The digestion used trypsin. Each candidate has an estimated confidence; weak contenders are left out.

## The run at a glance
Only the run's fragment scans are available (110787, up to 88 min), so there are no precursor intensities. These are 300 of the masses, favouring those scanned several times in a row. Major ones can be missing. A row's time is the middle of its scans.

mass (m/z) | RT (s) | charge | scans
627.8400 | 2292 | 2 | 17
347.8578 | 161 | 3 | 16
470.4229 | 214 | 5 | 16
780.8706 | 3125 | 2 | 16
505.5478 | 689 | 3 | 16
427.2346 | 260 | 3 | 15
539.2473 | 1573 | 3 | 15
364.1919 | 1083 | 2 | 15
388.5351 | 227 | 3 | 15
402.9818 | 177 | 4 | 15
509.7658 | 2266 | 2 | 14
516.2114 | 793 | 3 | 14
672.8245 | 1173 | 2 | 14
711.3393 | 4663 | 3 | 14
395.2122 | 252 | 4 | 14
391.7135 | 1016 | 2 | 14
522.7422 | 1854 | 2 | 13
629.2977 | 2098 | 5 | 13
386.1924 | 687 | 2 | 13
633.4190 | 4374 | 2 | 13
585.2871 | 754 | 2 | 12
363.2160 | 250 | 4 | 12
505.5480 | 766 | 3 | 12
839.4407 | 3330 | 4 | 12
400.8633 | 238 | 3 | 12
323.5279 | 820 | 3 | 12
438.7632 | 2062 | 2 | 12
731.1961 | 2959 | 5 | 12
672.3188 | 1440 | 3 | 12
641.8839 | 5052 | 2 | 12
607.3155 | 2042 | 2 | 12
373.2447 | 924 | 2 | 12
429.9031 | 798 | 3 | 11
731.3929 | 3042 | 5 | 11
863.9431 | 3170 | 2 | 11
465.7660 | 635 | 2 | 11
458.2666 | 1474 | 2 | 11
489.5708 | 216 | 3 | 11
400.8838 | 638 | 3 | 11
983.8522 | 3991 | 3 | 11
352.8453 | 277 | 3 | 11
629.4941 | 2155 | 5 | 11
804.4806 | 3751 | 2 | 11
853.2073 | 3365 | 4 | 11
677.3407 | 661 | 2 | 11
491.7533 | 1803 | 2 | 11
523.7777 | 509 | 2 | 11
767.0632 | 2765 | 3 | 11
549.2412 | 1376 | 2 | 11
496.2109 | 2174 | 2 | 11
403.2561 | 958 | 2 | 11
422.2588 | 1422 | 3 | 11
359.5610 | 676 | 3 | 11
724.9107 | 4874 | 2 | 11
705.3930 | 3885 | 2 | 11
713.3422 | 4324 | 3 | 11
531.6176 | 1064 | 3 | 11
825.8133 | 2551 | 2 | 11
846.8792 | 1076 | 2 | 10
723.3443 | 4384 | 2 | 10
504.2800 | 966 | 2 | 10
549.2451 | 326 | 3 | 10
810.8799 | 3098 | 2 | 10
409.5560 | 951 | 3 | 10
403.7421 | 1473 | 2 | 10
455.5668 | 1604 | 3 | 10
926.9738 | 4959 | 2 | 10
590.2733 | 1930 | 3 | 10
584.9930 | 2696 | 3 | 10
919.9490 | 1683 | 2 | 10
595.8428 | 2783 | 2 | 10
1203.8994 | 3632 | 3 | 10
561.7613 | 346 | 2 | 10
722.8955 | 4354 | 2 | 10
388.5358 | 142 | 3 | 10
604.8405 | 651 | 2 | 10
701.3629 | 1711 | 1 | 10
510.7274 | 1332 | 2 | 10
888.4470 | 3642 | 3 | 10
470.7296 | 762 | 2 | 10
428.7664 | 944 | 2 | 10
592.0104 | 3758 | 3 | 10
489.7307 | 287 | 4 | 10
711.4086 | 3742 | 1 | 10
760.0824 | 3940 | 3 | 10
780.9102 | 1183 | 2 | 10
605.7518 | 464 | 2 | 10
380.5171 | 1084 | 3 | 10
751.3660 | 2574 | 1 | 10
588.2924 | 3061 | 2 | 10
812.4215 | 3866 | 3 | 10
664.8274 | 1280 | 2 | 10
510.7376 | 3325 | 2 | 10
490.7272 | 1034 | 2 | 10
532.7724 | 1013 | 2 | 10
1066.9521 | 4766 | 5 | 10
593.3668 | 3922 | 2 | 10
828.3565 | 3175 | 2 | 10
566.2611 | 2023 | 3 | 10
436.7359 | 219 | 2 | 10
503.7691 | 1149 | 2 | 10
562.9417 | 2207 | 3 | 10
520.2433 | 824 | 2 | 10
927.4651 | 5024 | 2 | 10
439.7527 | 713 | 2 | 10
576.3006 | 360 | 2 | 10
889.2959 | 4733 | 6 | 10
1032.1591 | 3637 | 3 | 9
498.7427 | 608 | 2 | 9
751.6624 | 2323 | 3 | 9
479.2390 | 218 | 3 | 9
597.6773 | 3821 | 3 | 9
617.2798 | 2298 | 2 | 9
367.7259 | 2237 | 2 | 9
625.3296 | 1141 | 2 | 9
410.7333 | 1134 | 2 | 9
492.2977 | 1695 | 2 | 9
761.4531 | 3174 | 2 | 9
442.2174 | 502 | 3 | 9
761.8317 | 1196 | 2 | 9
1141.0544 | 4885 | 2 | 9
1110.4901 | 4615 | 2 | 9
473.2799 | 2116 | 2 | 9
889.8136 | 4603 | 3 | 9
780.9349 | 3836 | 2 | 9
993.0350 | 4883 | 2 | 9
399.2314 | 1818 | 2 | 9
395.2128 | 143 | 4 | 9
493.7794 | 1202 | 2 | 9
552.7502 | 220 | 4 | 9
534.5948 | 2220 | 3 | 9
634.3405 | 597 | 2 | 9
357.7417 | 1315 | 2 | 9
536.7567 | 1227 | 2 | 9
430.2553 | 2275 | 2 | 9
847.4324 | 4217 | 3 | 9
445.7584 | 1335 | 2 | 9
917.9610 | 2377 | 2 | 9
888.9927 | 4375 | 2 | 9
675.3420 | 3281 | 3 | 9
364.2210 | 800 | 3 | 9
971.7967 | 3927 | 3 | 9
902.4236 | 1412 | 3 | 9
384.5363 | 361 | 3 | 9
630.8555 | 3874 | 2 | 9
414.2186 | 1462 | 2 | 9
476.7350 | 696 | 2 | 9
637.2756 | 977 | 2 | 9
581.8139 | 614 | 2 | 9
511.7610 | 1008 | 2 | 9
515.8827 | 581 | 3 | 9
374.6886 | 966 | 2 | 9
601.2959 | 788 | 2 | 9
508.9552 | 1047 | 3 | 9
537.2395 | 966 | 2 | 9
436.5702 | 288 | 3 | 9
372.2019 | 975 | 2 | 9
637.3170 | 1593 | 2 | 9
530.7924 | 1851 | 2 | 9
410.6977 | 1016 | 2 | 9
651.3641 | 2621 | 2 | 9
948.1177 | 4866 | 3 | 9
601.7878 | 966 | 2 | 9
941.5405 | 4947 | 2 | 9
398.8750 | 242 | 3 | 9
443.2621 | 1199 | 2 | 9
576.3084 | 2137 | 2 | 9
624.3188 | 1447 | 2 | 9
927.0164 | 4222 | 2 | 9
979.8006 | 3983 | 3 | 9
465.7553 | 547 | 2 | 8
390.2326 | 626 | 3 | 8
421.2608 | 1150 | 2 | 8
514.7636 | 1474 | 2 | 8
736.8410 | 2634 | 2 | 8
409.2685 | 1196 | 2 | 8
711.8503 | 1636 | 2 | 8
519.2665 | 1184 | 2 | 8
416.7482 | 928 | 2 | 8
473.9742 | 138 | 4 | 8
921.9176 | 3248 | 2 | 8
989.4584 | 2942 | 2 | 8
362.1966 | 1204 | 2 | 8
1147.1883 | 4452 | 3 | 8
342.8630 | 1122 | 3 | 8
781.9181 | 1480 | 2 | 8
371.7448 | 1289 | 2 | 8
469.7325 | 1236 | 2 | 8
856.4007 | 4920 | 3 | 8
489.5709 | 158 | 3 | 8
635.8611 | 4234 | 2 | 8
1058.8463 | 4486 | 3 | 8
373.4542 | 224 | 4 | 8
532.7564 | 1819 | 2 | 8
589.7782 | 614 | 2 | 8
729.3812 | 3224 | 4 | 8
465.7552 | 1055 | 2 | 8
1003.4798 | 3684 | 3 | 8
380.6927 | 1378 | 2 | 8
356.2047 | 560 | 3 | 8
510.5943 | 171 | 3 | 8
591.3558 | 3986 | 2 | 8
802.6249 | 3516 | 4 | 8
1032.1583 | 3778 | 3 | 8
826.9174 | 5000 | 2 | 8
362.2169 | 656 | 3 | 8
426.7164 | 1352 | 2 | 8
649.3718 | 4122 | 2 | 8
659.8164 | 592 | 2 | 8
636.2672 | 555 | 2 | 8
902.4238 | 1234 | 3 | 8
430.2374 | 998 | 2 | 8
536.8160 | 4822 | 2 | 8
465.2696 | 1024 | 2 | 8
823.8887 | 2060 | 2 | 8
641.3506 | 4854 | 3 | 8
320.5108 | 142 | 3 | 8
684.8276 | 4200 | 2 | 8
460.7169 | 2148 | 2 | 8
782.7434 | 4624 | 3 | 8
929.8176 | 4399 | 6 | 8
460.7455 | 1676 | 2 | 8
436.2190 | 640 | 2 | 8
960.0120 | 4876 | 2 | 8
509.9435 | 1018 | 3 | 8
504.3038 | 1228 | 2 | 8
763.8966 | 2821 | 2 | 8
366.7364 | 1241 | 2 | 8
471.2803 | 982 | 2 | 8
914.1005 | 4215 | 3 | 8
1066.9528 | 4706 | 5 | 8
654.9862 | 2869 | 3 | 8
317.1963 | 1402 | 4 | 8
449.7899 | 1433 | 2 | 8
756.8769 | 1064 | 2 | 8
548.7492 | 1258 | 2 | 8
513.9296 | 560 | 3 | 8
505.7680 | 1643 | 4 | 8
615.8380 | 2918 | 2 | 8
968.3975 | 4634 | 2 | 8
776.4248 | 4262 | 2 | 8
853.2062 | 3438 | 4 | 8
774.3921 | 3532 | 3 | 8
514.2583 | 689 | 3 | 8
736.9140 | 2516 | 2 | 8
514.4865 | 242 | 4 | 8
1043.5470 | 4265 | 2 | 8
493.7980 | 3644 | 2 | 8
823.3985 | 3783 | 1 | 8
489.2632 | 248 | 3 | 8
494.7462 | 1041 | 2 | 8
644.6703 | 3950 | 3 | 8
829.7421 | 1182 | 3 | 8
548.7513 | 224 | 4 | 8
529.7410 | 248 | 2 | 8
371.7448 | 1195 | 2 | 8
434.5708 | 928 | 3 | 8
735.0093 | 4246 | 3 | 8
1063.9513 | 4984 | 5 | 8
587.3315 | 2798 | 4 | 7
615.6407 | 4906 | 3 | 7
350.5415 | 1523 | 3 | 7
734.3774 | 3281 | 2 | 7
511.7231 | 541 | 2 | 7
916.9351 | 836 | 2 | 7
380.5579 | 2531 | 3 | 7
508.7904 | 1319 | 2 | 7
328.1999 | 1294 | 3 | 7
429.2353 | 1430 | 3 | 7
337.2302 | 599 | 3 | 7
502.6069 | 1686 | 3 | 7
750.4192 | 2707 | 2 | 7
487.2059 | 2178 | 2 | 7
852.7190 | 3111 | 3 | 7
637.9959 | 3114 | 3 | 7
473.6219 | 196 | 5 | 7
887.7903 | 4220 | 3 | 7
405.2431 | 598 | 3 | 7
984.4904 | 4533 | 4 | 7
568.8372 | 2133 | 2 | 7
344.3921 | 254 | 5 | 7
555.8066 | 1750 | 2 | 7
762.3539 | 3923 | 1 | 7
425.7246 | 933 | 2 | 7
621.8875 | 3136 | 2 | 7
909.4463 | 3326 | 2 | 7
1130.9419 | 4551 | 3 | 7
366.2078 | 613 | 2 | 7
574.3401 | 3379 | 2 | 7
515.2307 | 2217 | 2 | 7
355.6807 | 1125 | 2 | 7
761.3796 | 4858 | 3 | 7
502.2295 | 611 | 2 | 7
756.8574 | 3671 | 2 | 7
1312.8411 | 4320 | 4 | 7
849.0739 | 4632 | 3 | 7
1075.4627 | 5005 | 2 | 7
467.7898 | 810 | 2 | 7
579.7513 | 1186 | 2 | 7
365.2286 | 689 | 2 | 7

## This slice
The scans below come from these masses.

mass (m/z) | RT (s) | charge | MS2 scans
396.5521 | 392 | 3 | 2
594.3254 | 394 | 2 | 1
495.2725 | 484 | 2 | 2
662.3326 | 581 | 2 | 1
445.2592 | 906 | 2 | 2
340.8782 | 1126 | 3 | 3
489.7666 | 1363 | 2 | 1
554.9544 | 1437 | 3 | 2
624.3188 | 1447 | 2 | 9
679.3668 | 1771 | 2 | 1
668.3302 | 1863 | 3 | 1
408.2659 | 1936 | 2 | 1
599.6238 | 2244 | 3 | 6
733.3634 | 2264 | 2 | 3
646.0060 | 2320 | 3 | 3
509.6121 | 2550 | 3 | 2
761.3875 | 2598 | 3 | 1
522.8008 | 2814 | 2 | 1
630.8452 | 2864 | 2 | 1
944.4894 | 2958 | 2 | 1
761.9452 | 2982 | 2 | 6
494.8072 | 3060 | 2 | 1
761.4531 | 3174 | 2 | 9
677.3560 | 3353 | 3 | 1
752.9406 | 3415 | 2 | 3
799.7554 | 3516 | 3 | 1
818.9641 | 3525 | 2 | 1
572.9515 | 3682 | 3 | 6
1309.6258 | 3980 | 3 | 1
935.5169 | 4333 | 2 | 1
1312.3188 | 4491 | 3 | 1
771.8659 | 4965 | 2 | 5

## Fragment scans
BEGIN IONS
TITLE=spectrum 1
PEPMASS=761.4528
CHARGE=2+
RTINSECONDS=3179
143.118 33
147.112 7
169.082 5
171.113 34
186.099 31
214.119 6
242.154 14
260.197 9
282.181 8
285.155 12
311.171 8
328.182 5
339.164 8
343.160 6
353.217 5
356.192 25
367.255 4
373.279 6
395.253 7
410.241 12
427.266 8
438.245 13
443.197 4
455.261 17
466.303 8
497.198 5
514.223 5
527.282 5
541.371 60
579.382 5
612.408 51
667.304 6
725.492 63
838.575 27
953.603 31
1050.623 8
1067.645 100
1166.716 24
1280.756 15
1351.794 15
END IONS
Peak identities: {"a2": 143.118, "y1": 147.112, "b2": 171.113, "internal NV": 214.119, "y2": 260.197, "internal IAP": 282.181, "internal VAN": 285.155, "b4-NH3": 339.164, "internal NDI": 343.160, "internal IAPA": 353.217, "b4": 356.192, "y3": 373.279, "a5": 427.266, "b5": 455.261, "y5": 541.371, "y6": 612.408, "b7-NH3": 667.304, "y7": 725.492, "y8": 838.575, "y9": 953.603, "y10-NH3": 1050.623, "y10": 1067.645, "y11": 1166.716, "y12": 1280.756, "y13": 1351.794}
Call: AVANVNDIIAPALIK 0.99

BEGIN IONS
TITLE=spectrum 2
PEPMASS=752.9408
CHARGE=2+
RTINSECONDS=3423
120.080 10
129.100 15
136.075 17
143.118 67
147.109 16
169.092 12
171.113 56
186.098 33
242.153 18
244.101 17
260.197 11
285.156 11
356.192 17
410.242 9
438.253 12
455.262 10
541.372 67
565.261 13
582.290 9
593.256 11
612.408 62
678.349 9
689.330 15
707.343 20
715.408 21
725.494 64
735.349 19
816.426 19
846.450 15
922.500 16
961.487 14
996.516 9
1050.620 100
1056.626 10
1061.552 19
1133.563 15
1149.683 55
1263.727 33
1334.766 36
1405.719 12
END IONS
Compared with scan 1, this peptide measures about 17.02 Da lighter. The peaks in common include scan 1's b2, b4, b5, y2, y5, y6 and y7. Shifted by that mass: that scan's y10 to 1050.620, y11 to 1149.683, y12 to 1263.727, y13 to 1334.766.
Peak identities: {"a2": 143.118, "b2": 171.113, "b3": 242.153, "y2": 260.197, "internal VAN": 285.156, "b4": 356.192, "b5": 455.262, "y5": 541.372, "y6": 612.408, "y7": 725.494, "y10": 1050.620, "b11": 1061.552, "y11": 1149.683, "y12": 1263.727, "y13": 1334.766}
Call: AVANVN[Ammonia-loss]DIIAPALIK 0.70

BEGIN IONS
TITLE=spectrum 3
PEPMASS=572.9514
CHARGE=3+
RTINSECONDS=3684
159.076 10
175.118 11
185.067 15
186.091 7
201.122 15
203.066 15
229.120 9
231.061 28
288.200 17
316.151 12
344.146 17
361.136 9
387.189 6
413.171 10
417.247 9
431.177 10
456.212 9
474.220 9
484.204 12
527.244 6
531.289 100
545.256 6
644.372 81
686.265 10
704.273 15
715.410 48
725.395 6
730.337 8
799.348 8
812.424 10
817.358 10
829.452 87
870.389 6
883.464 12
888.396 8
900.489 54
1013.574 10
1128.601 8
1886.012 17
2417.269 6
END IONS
Peak identities: {"internal SA": 159.076, "y1": 175.118, "internal LS": 201.122, "a2": 203.066, "internal DL": 229.120, "b2": 231.061, "y2": 288.200, "a3": 316.151, "b3": 344.146, "internal SASD": 361.136, "internal DLSA": 387.189, "b4-H2O": 413.171, "y3": 417.247, "b4": 431.177, "b5-H2O": 484.204, "y4": 531.289, "y5": 644.372, "b7-H2O": 686.265, "b7": 704.273, "y6": 715.410, "b8-H2O": 799.348, "y7-NH3": 812.424, "b8": 817.358, "y7": 829.452, "b9-H2O": 870.389, "y8-NH3": 883.464, "b9": 888.396, "y8": 900.489, "y9": 1013.574, "y10": 1128.601}
Call: DDLSASDLANAINEIR 0.99

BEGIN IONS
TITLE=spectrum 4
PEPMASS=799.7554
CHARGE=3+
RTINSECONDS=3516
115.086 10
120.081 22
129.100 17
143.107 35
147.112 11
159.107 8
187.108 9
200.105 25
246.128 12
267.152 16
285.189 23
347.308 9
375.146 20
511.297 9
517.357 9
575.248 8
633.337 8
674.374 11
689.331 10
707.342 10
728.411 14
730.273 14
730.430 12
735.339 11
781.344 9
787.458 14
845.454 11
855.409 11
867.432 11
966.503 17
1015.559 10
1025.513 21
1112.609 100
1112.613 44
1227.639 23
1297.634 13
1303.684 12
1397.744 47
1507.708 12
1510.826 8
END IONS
Peak identities: {"a2": 115.086, "y1": 147.112, "b3": 200.105, "internal PGIDHL": 633.337, "y6": 730.430, "y7": 845.454, "y9": 1015.559, "y10": 1112.609, "y11": 1227.639, "y13": 1397.744, "y14": 1510.826}
Call: AAGITVMNEIGLDPGIDHLYAVK 0.90

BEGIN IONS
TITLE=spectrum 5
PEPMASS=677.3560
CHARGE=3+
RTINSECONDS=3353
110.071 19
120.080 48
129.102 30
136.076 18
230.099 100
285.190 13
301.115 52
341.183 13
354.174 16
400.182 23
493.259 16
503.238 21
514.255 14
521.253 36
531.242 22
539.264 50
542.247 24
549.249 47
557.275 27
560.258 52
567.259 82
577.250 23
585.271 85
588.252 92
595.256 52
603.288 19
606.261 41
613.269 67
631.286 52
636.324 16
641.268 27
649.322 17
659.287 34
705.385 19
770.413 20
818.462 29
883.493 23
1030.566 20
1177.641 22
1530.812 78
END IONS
Peak identities: {"H immonium": 110.071, "F immonium": 120.080, "y1-H2O": 129.102, "b3": 301.115, "internal PGAGA": 354.174, "b4": 400.182, "y7": 770.413, "y8": 883.493, "y9": 1030.566, "y10": 1177.641, "y15": 1530.812}
Call: DNAVVPGAGAFFISASQHLK as its M+1 isotope 0.90

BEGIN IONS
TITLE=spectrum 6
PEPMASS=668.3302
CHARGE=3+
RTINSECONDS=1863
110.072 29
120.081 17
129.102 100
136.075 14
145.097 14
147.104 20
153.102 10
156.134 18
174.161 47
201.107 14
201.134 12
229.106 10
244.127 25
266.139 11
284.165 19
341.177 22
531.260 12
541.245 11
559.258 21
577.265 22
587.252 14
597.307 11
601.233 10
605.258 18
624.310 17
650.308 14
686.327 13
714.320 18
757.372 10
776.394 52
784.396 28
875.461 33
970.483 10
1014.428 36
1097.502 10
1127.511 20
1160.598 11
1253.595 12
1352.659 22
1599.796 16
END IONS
Peak identities: {"H immonium": 110.072, "y1-H2O": 129.102, "Y immonium": 136.075, "b5": 601.233, "a6": 686.327, "b6": 714.320, "y6": 776.394, "y7": 875.461, "b9": 1014.428, "b10": 1127.511, "y10": 1160.598}
Call: YEHGNIQDGLVSEYLHK as its M+1 isotope 0.90

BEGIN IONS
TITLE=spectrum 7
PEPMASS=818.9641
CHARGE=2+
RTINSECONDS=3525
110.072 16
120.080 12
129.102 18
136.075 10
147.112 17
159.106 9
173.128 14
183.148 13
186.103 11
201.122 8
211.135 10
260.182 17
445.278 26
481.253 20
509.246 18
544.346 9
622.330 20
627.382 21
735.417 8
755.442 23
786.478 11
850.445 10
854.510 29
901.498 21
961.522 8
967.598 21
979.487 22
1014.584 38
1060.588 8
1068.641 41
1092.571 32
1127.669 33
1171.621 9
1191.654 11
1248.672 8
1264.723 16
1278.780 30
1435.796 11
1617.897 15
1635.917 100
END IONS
Peak identities: {"H immonium": 110.072, "y1-H2O": 129.102, "y1": 147.112, "a2": 173.128, "b2": 201.122, "y4": 445.278, "a5": 481.253, "b5": 509.246, "y5": 544.346, "b6": 622.330, "b7": 735.417, "y7": 786.478, "b8": 850.445, "y8": 901.498, "b9": 979.487, "y9": 1014.584, "b10": 1092.571, "y10": 1127.669, "b11": 1191.654, "b12": 1248.672, "y11": 1264.723, "y13": 1435.796, "precursor": 1635.917}
Call: SLNGHLLDELVGQLK as its M+1 isotope 0.90

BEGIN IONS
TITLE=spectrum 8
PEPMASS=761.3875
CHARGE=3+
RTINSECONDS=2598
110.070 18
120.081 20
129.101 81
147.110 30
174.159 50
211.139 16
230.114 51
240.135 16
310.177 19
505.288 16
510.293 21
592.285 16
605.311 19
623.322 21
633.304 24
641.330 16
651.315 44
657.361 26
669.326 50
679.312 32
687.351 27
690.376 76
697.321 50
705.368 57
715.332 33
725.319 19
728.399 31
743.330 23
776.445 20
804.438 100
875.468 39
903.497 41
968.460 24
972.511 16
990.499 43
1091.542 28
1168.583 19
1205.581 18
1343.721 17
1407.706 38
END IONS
Peak identities: {"H immonium": 110.070, "F immonium": 120.081, "y1-H2O": 129.101, "y1": 147.110, "y2": 310.177, "y4": 510.293, "internal PAHNTA": 592.285, "y5": 657.361, "b7": 705.368, "y6": 728.399, "a8": 776.445, "b8": 804.438, "y7": 875.468, "y8": 990.499, "y9": 1091.542, "y10": 1205.581}
Call: LPAHNTAVVSSNTDFAFSLYK 0.99

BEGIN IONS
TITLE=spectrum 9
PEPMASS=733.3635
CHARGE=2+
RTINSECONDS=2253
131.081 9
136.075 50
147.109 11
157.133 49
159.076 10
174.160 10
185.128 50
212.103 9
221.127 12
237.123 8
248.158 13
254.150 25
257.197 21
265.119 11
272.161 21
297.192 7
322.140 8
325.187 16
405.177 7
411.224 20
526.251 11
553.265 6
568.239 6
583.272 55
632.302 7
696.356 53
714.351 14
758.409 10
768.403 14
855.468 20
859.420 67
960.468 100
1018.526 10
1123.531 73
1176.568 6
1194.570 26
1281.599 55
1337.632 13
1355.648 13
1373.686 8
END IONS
Peak identities: {"internal AS-CO": 131.081, "Y immonium": 136.075, "a2": 157.133, "internal AS": 159.076, "b2": 185.128, "internal YT-CO": 237.123, "y2": 248.158, "b3-H2O": 254.150, "internal YT": 265.119, "b3": 272.161, "internal SAY": 322.140, "b4-H2O": 325.187, "y3": 411.224, "y4": 526.251, "y9-H2O²⁺": 553.265, "y5": 583.272, "y11-H2O²⁺": 632.302, "y6": 696.356, "y7": 859.420, "y8": 960.468, "y9": 1123.531, "y10-H2O": 1176.568, "y10": 1194.570, "y11": 1281.599}
Call: LASAYTYLGDYTK 0.99

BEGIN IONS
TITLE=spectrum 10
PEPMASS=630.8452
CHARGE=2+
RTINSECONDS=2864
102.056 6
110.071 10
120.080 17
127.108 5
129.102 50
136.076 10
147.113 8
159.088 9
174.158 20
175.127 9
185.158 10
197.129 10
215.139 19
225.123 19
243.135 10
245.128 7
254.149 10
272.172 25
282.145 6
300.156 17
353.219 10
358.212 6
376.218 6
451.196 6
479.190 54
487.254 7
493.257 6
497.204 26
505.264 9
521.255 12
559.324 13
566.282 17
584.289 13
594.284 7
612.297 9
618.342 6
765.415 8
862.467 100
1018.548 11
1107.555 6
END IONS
Peak identities: {"a1": 102.056, "F immonium": 120.080, "y1-H2O": 129.102, "y1": 147.113, "internal VP": 197.129, "a2": 215.139, "b2-H2O": 225.123, "b2": 243.135, "internal PF": 245.128, "internal GVP": 254.149, "b3-H2O": 282.145, "b3": 300.156, "y4-H2O": 358.212, "y4": 376.218, "y5-H2O": 487.254, "y5": 505.264, "y6": 618.342, "y7": 765.415, "y8": 862.467, "y10": 1018.548}
Call: ELGVPFIEASAK 0.99

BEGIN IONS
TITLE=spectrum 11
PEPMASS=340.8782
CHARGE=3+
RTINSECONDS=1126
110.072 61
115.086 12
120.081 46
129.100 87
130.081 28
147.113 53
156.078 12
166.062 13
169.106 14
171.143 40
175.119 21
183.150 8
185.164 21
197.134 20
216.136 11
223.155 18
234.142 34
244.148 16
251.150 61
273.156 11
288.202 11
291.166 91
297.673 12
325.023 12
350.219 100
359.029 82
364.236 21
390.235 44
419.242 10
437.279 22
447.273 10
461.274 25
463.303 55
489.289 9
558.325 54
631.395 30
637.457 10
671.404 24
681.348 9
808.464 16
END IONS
Peak identities: {"H immonium": 110.072, "y1": 147.113, "a2": 185.164, "y2-H2O": 216.136, "internal LH-CO": 223.155, "y2": 234.142, "internal LH": 251.150, "y3-H2O": 273.156, "y3": 291.166, "b3": 350.219, "internal LHL": 364.236, "y4": 390.235, "internal HLPA": 419.242, "y5": 461.274, "b4": 463.303, "y6": 558.325, "b6": 631.395, "y7": 671.404, "y8": 808.464}
Call: VLHLPAVGSK 0.99

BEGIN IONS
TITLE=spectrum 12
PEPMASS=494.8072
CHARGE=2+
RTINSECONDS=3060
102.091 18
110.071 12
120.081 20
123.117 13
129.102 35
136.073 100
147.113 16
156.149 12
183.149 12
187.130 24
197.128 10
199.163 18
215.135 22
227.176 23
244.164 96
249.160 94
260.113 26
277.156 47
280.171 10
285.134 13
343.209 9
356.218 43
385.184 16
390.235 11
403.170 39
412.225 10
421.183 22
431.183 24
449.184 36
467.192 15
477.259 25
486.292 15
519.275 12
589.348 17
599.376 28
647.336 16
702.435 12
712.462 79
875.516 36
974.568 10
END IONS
Peak identities: {"y1-H2O": 129.102, "y1": 147.113, "y2": 244.164, "a2": 249.160, "b2": 277.156, "internal LLE": 356.218, "b3": 390.235, "y4": 486.292, "y5": 599.376, "y6": 712.462, "y7": 875.516}
Call: IYLLELPK 0.95

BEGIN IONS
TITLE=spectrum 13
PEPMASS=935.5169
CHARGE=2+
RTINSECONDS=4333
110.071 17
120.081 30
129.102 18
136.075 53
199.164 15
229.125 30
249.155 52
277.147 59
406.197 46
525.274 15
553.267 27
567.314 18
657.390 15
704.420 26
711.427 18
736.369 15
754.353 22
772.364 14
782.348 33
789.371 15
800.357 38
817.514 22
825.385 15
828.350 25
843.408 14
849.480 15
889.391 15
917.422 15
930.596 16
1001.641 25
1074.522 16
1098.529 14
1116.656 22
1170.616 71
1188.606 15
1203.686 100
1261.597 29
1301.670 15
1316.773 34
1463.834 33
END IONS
Peak identities: {"H immonium": 110.071, "F immonium": 120.081, "y1-H2O": 129.102, "Y immonium": 136.075, "a2": 249.155, "b3": 406.197, "a4": 525.274, "b4": 553.267, "y6": 704.420, "y7": 817.514, "y8": 930.596, "y9": 1001.641, "y10": 1116.656, "y11": 1203.686, "y12": 1316.773, "y13": 1463.834}
Call: YLEFISDAIIHVLHAK as its M+1 isotope 0.99

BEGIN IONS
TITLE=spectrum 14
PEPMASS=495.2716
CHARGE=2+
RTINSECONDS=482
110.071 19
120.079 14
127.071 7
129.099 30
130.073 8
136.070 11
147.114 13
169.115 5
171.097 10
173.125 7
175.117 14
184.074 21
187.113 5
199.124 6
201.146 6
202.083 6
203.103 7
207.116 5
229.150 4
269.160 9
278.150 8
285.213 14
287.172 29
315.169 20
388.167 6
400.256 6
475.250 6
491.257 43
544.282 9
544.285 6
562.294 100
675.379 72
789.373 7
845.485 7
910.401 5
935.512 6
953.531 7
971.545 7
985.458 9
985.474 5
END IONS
Peak identities: {"y1": 175.117, "b3-H2O": 184.074, "b3": 202.083, "a4": 287.172, "b4": 315.169, "y5": 491.257, "y6-H2O": 544.285, "y6": 562.294, "y7": 675.379, "y9": 845.485}
Call: GSGLIAGATSR 0.99

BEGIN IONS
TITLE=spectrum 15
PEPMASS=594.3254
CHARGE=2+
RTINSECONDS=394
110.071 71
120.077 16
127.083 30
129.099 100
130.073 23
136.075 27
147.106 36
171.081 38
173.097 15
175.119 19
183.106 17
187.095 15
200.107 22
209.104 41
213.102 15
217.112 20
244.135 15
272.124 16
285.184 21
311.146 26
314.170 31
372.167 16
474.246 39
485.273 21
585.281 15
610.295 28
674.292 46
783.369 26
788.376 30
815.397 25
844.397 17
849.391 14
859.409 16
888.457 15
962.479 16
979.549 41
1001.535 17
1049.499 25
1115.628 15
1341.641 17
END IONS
Peak identities: {"H immonium": 110.071, "Y immonium": 136.075, "b2": 209.104, "b3": 372.167, "y8": 979.549}
Call: AHYLADELKK 0.60

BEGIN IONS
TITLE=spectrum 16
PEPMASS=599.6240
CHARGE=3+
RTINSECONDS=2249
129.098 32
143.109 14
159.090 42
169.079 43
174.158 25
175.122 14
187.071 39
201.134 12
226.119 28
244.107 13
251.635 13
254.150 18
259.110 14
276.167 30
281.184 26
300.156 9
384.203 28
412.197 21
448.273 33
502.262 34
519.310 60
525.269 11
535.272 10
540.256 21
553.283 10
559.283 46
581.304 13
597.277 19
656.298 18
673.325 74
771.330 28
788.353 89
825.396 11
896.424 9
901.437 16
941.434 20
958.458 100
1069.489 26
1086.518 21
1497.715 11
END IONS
Peak identities: {"W immonium": 159.090, "b2": 187.071, "internal PAG": 226.119, "internal GW": 244.107, "y4²⁺": 251.635, "y2": 276.167, "b3": 300.156, "internal PAGW": 412.197, "y4": 502.262, "b6": 525.269, "internal PAGWQ": 540.256, "y5": 559.283, "internal PAGWQG": 597.277, "y6-NH3": 656.298, "y6": 673.325, "y7-NH3": 771.330, "y7": 788.353, "b9": 896.424, "y8": 901.437, "y9-NH3": 941.434, "y9": 958.458, "y10-NH3": 1069.489, "y10": 1086.518, "y14": 1497.715}
Call: EGIPAGWQGLDNGPETR 0.99

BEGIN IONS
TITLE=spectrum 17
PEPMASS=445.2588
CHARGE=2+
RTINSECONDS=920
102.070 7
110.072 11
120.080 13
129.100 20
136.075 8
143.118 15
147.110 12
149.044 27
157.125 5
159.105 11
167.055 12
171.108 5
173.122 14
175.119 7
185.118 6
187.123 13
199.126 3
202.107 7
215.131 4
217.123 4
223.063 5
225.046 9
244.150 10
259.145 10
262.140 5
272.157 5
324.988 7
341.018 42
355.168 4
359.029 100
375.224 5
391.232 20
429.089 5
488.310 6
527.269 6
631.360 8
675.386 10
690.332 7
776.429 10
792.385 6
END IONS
Peak identities: {"F immonium": 120.080, "y1": 147.110, "b3": 272.157, "y3": 391.232, "y6": 675.386, "y7": 776.429}
Call: LTGQVPFK 0.90

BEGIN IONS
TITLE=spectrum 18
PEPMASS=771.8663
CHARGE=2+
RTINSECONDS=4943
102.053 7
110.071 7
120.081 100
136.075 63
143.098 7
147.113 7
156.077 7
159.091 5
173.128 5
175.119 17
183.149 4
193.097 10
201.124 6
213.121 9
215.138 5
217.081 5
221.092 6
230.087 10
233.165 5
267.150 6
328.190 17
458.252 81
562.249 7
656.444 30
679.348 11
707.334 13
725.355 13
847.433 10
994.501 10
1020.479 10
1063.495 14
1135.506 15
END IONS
Peak identities: -
Call: unidentified

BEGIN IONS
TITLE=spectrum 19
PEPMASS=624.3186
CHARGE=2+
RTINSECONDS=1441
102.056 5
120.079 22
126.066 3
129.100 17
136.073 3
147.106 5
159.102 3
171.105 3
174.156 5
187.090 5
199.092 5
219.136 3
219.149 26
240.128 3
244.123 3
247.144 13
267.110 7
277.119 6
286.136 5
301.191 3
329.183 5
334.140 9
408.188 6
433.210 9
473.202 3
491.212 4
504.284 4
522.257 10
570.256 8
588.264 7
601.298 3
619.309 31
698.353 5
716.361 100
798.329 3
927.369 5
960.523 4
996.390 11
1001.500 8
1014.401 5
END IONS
Peak identities: {"E immonium": 102.056, "F immonium": 120.079, "a2": 219.149, "b2": 247.144, "internal FE": 277.119, "internal FEG": 334.140, "b4": 433.210, "internal PPYD": 473.202, "y4": 522.257, "internal PPPYD": 570.256, "y5-H2O": 601.298, "y5": 619.309, "y6-H2O": 698.353, "y6": 716.361, "y9": 1001.500}
Call: VFEGVPPPYDK 0.95

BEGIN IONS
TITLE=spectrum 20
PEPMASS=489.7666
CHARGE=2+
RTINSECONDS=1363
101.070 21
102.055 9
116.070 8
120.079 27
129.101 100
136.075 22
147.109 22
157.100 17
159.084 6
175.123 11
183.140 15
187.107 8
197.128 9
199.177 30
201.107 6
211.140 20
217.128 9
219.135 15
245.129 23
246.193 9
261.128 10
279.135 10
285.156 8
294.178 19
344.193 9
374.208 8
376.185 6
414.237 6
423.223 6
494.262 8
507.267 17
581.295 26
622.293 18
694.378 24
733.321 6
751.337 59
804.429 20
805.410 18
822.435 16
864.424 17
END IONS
Peak identities: {"Q immonium": 101.070, "E immonium": 102.055, "F immonium": 120.079, "a2": 129.101, "b2": 157.100, "b3": 285.156, "y2": 294.178, "y3": 423.223, "y4": 494.262, "y5": 581.295, "y6": 694.378, "y7-H2O": 804.429, "y7-NH3": 805.410, "y7": 822.435}
Call: GVQLSAEFK 0.99

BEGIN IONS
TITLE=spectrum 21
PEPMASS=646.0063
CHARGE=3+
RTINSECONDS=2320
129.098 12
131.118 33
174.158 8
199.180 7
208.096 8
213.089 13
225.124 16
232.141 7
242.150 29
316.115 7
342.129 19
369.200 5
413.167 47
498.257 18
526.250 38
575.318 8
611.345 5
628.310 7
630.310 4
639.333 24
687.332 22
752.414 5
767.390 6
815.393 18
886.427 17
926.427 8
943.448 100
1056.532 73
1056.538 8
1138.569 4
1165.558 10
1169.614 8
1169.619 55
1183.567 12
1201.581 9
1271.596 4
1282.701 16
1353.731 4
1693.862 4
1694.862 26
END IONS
Peak identities: {"internal PD": 213.089, "b2-NH3": 225.124, "y2": 232.141, "b2": 242.150, "internal DEA": 316.115, "internal PDE": 342.129, "y3": 369.200, "internal PDEA": 413.167, "y4-H2O": 498.257, "internal PDEAI": 526.250, "y5": 630.310, "internal PDEAII": 639.333, "y6": 687.332, "b7": 767.390, "y7": 815.393, "y8": 886.427, "y9-NH3": 926.427, "y9": 943.448, "y10": 1056.532, "y11": 1169.619, "y12": 1282.701, "y13": 1353.731, "y16": 1694.862}
Call: IQPDEAIILGAQGNFHGR 0.99

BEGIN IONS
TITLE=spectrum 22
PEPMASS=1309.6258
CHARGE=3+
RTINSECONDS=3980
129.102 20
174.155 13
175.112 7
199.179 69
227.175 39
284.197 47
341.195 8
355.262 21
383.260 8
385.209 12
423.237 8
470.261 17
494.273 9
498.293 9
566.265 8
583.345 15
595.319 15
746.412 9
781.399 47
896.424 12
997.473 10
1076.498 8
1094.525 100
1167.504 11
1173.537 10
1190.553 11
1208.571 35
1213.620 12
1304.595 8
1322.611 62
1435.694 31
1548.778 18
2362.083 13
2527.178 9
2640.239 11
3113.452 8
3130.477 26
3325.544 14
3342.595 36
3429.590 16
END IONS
Peak identities: {"a2": 199.179, "b2": 227.175, "b3": 284.197, "b4": 383.260, "internal IGVD": 385.209, "y3": 423.237, "y4": 494.273, "b5": 498.293, "y5": 595.319, "y6": 781.399, "y7": 896.424, "y8": 997.473, "y9": 1094.525, "y20-H2O²⁺": 1173.537, "y10-H2O": 1190.553, "y10": 1208.571, "y11-H2O": 1304.595, "y11": 1322.611, "y12": 1435.694, "y13": 1548.778, "b22-NH3": 2362.083, "y21": 2527.178, "y22": 2640.239, "y27-NH3": 3113.452, "y27": 3130.477, "y29-NH3": 3325.544, "y30": 3429.590}
Call: IIGVDSPDGGTFQLYGHNENTYLINNPTDWTATFR 0.99

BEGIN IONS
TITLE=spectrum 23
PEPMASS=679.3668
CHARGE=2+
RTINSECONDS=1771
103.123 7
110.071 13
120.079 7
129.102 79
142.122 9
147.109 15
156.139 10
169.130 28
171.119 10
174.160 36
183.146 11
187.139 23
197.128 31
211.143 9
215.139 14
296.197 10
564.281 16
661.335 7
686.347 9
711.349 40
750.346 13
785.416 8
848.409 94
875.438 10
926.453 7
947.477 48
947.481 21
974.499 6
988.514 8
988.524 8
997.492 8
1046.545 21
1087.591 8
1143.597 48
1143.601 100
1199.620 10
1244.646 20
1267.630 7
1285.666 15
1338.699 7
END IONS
Peak identities: {"H immonium": 110.071, "F immonium": 120.079, "y1-H2O": 129.102, "b2-H2O": 197.128, "b2": 215.139, "internal PVV": 296.197, "y6": 564.281, "y7": 711.349, "y8": 848.409, "y9": 947.477, "y10": 1046.545, "y11": 1143.597, "y12": 1244.646}
Call: ITPVVHFTMGGAK 0.99

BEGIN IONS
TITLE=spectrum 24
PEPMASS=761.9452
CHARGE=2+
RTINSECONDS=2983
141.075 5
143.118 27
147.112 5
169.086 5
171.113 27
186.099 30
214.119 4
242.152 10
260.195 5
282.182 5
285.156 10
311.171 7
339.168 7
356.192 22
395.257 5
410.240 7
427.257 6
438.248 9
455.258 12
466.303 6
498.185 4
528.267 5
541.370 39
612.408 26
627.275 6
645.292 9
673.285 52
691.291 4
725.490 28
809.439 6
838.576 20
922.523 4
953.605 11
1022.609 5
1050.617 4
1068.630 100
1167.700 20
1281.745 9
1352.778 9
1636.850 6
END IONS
Compared with scan 1, the neutral mass is about 0.98 Da heavier. Recurring here: that scan's b5, y1, y2, y5, y6, y7, y8 and y9. Moved by the same mass: scan 1's y10 to 1068.630, y11 to 1167.700, y12 to 1281.745, y13 to 1352.778.
Peak identities: {"a2": 143.118, "y1": 147.112, "b2": 171.113, "internal NV": 214.119, "b3": 242.152, "y2": 260.195, "internal IAP": 282.182, "internal VAN": 285.156, "b4-NH3": 339.168, "b4": 356.192, "b5": 455.258, "y5": 541.370, "y6": 612.408, "y7": 725.490, "y8": 838.576, "y9": 953.605, "y10-H2O": 1050.617, "y10": 1068.630, "y11": 1167.700, "y12": 1281.745, "y13": 1352.778}
Call: AVANVN[Deamidated]DIIAPALIK 0.99

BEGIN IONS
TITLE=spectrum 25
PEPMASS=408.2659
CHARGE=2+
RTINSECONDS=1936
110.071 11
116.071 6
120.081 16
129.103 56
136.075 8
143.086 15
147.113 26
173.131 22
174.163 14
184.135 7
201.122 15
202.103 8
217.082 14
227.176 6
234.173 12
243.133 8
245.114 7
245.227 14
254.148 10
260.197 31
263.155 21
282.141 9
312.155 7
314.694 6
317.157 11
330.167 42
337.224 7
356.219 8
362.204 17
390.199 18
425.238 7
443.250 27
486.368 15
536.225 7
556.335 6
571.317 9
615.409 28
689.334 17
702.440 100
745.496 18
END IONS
Peak identities: {"y1-H2O": 129.103, "y1": 147.113, "a2": 173.131, "b2": 201.122, "internal SE": 217.082, "internal LL": 227.176, "internal EL": 243.133, "y2": 260.197, "b3-H2O": 312.155, "b3": 330.167, "internal ELL": 356.219, "b4-H2O": 425.238, "b4": 443.250, "y4": 486.368, "b5": 556.335, "y5": 615.409, "y6": 702.440}
Call: LSELLLK 0.95

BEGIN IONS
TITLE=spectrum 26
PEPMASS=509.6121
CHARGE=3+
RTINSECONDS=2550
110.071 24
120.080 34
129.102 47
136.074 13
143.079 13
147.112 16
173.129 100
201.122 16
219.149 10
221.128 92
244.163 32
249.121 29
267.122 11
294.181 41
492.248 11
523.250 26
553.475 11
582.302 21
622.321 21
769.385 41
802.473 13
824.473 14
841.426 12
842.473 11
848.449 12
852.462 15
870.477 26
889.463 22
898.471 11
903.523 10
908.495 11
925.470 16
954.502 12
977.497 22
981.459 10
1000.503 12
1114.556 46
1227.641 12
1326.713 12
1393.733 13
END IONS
Peak identities: {"H immonium": 110.071, "F immonium": 120.080, "y1-H2O": 129.102, "y1": 147.112, "a2": 173.129, "b2": 201.122, "y2": 244.163, "y7": 848.449, "b8-H2O": 889.463, "y8": 977.497, "y9": 1114.556, "y10": 1227.641, "y11": 1326.713}
Call: SIVLHELDQFTPK 0.99

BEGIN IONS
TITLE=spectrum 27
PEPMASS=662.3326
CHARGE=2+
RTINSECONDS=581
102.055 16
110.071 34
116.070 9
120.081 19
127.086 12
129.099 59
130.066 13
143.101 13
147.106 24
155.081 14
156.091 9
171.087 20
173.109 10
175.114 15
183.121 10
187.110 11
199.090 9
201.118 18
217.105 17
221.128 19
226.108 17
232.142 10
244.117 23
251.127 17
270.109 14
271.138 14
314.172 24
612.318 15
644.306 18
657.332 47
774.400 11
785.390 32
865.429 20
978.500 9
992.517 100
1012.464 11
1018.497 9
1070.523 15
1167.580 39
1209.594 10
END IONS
Peak identities: {"E immonium": 102.055, "y9": 865.429, "y10": 978.500}
Call: NETLSAGSIDTSK as its M+1 isotope 0.55

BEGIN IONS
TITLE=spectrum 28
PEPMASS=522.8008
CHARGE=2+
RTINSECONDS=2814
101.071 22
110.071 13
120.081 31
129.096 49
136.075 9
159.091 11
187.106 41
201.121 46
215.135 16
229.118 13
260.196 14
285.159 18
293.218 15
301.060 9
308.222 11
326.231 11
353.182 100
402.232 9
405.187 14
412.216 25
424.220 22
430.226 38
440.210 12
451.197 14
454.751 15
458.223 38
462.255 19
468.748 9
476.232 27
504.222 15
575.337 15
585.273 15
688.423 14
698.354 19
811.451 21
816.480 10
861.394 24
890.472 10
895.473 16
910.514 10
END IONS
Peak identities: {"Q immonium": 101.071, "a2": 201.121, "b2": 229.118, "y2": 260.196, "y4": 462.255, "y5": 575.337, "y6": 688.423, "y7": 816.480}
Call: DLQIISDLK 0.99

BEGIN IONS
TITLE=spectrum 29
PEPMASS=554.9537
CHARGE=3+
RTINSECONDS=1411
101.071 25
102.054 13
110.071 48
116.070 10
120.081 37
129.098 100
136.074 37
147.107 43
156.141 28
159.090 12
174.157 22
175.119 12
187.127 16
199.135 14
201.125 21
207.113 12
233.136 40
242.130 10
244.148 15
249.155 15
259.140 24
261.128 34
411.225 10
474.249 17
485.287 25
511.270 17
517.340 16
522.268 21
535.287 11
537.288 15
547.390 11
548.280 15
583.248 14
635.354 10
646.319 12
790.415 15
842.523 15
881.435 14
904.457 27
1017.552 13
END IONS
Peak identities: {"Q immonium": 101.071, "E immonium": 102.054, "H immonium": 110.071, "y2-NH3²⁺": 116.070, "Y immonium": 136.074, "b2": 261.128, "y3": 411.225, "y4": 548.280, "b6": 646.319, "y6": 790.415, "y7": 904.457, "y8": 1017.552}
Call: PYISGQINELHYTK 0.80

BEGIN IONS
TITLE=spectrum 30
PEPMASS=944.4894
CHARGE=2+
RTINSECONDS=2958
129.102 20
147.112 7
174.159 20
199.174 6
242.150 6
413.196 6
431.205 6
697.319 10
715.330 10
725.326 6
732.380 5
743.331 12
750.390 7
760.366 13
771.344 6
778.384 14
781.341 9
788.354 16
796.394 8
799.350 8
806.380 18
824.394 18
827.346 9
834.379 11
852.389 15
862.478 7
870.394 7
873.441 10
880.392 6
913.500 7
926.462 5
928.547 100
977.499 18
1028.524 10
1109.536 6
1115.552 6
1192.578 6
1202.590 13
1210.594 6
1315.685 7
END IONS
Peak identities: {"y1-H2O": 129.102, "y1": 147.112, "b3": 242.150, "y9": 1028.524, "y10": 1115.552, "y11": 1202.590, "y12": 1315.685}
Call: GLAISMISSPEDEQVLAK 0.90

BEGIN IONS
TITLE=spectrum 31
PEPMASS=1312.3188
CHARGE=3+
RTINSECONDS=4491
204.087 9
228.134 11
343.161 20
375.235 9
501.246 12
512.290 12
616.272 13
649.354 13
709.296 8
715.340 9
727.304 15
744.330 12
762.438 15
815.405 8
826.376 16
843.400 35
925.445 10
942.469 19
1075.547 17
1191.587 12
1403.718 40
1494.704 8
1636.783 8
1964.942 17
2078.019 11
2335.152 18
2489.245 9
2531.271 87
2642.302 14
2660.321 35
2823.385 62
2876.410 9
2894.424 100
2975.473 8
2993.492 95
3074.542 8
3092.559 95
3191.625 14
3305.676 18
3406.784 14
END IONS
Peak identities: {"b2": 228.134, "b3": 343.161, "y3": 375.235, "internal WTNV": 501.246, "y4": 512.290, "y5": 649.354, "b6-NH3": 727.304, "b6": 744.330, "y6": 762.438, "a7": 815.405, "b7-NH3": 826.376, "b7": 843.400, "b8-NH3": 925.445, "b8": 942.469, "y10": 1191.587, "y13": 1494.704, "y15": 1636.783, "y19": 1964.942, "y20": 2078.019, "y22": 2335.152, "y24": 2531.271, "y25-H2O": 2642.302, "y25": 2660.321, "y26": 2823.385, "y27-H2O": 2876.410, "y27": 2894.424, "y28-H2O": 2975.473, "y28": 2993.492, "y29-H2O": 3074.542, "y29": 3092.559, "y30": 3191.625, "y31": 3305.676}
Call: VQDWTNVVVAYEPVWAIGTGLAATSDDAQDIHHSIR 0.99

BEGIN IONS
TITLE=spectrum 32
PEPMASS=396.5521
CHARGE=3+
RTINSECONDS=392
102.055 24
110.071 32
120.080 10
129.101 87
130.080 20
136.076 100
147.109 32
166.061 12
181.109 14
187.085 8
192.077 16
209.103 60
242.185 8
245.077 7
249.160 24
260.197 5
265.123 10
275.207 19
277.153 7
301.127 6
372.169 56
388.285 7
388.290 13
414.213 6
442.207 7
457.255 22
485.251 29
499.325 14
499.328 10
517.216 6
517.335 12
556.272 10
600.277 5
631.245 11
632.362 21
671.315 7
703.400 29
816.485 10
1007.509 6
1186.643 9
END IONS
Peak identities: {"E immonium": 102.055, "H immonium": 110.071, "y1-H2O": 129.101, "Y immonium": 136.076, "a2": 181.109, "b2": 209.103, "internal LK": 242.185, "internal DE": 245.077, "internal YL-CO": 249.160, "y2": 275.207, "internal YL": 277.153, "b3": 372.169, "y3": 388.290, "internal HYL": 414.213, "a4": 457.255, "b4": 485.251, "y4-H2O": 499.325, "y4": 517.335, "y5": 632.362, "b6": 671.315, "y6": 703.400, "y7": 816.485}
Call: AHYLADELKK 0.99

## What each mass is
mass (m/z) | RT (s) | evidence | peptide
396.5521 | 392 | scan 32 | AHYLADELKK
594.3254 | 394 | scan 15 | AHYLADELKK (uncertain)
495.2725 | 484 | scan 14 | GSGLIAGATSR
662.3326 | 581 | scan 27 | NETLSAGSIDTSK as its M+1 isotope (uncertain)
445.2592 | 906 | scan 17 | LTGQVPFK
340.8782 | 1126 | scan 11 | VLHLPAVGSK
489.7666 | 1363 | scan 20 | GVQLSAEFK
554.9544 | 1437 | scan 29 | PYISGQINELHYTK (uncertain)
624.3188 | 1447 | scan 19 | VFEGVPPPYDK
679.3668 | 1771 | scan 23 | ITPVVHFTMGGAK
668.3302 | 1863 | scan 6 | YEHGNIQDGLVSEYLHK as its M+1 isotope
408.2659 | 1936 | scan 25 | LSELLLK
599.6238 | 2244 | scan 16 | EGIPAGWQGLDNGPETR
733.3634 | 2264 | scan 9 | LASAYTYLGDYTK
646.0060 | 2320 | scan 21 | IQPDEAIILGAQGNFHGR
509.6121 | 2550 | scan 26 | SIVLHELDQFTPK
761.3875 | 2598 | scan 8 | LPAHNTAVVSSNTDFAFSLYK
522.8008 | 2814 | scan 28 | DLQIISDLK
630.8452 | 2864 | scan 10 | ELGVPFIEASAK
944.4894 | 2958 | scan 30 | GLAISMISSPEDEQVLAK
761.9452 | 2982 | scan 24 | AVANVN[Deamidated]DIIAPALIK
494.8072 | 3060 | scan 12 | IYLLELPK
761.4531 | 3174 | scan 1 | AVANVNDIIAPALIK
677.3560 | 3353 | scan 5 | DNAVVPGAGAFFISASQHLK as its M+1 isotope
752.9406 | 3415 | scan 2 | AVANVN[Ammonia-loss]DIIAPALIK (uncertain)
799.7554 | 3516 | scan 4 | AAGITVMNEIGLDPGIDHLYAVK
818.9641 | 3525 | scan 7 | SLNGHLLDELVGQLK as its M+1 isotope
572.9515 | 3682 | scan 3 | DDLSASDLANAINEIR
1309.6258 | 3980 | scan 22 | IIGVDSPDGGTFQLYGHNENTYLINNPTDWTATFR
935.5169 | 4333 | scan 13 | YLEFISDAIIHVLHAK as its M+1 isotope
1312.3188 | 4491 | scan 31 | VQDWTNVVVAYEPVWAIGTGLAATSDDAQDIHHSIR
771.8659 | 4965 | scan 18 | unknown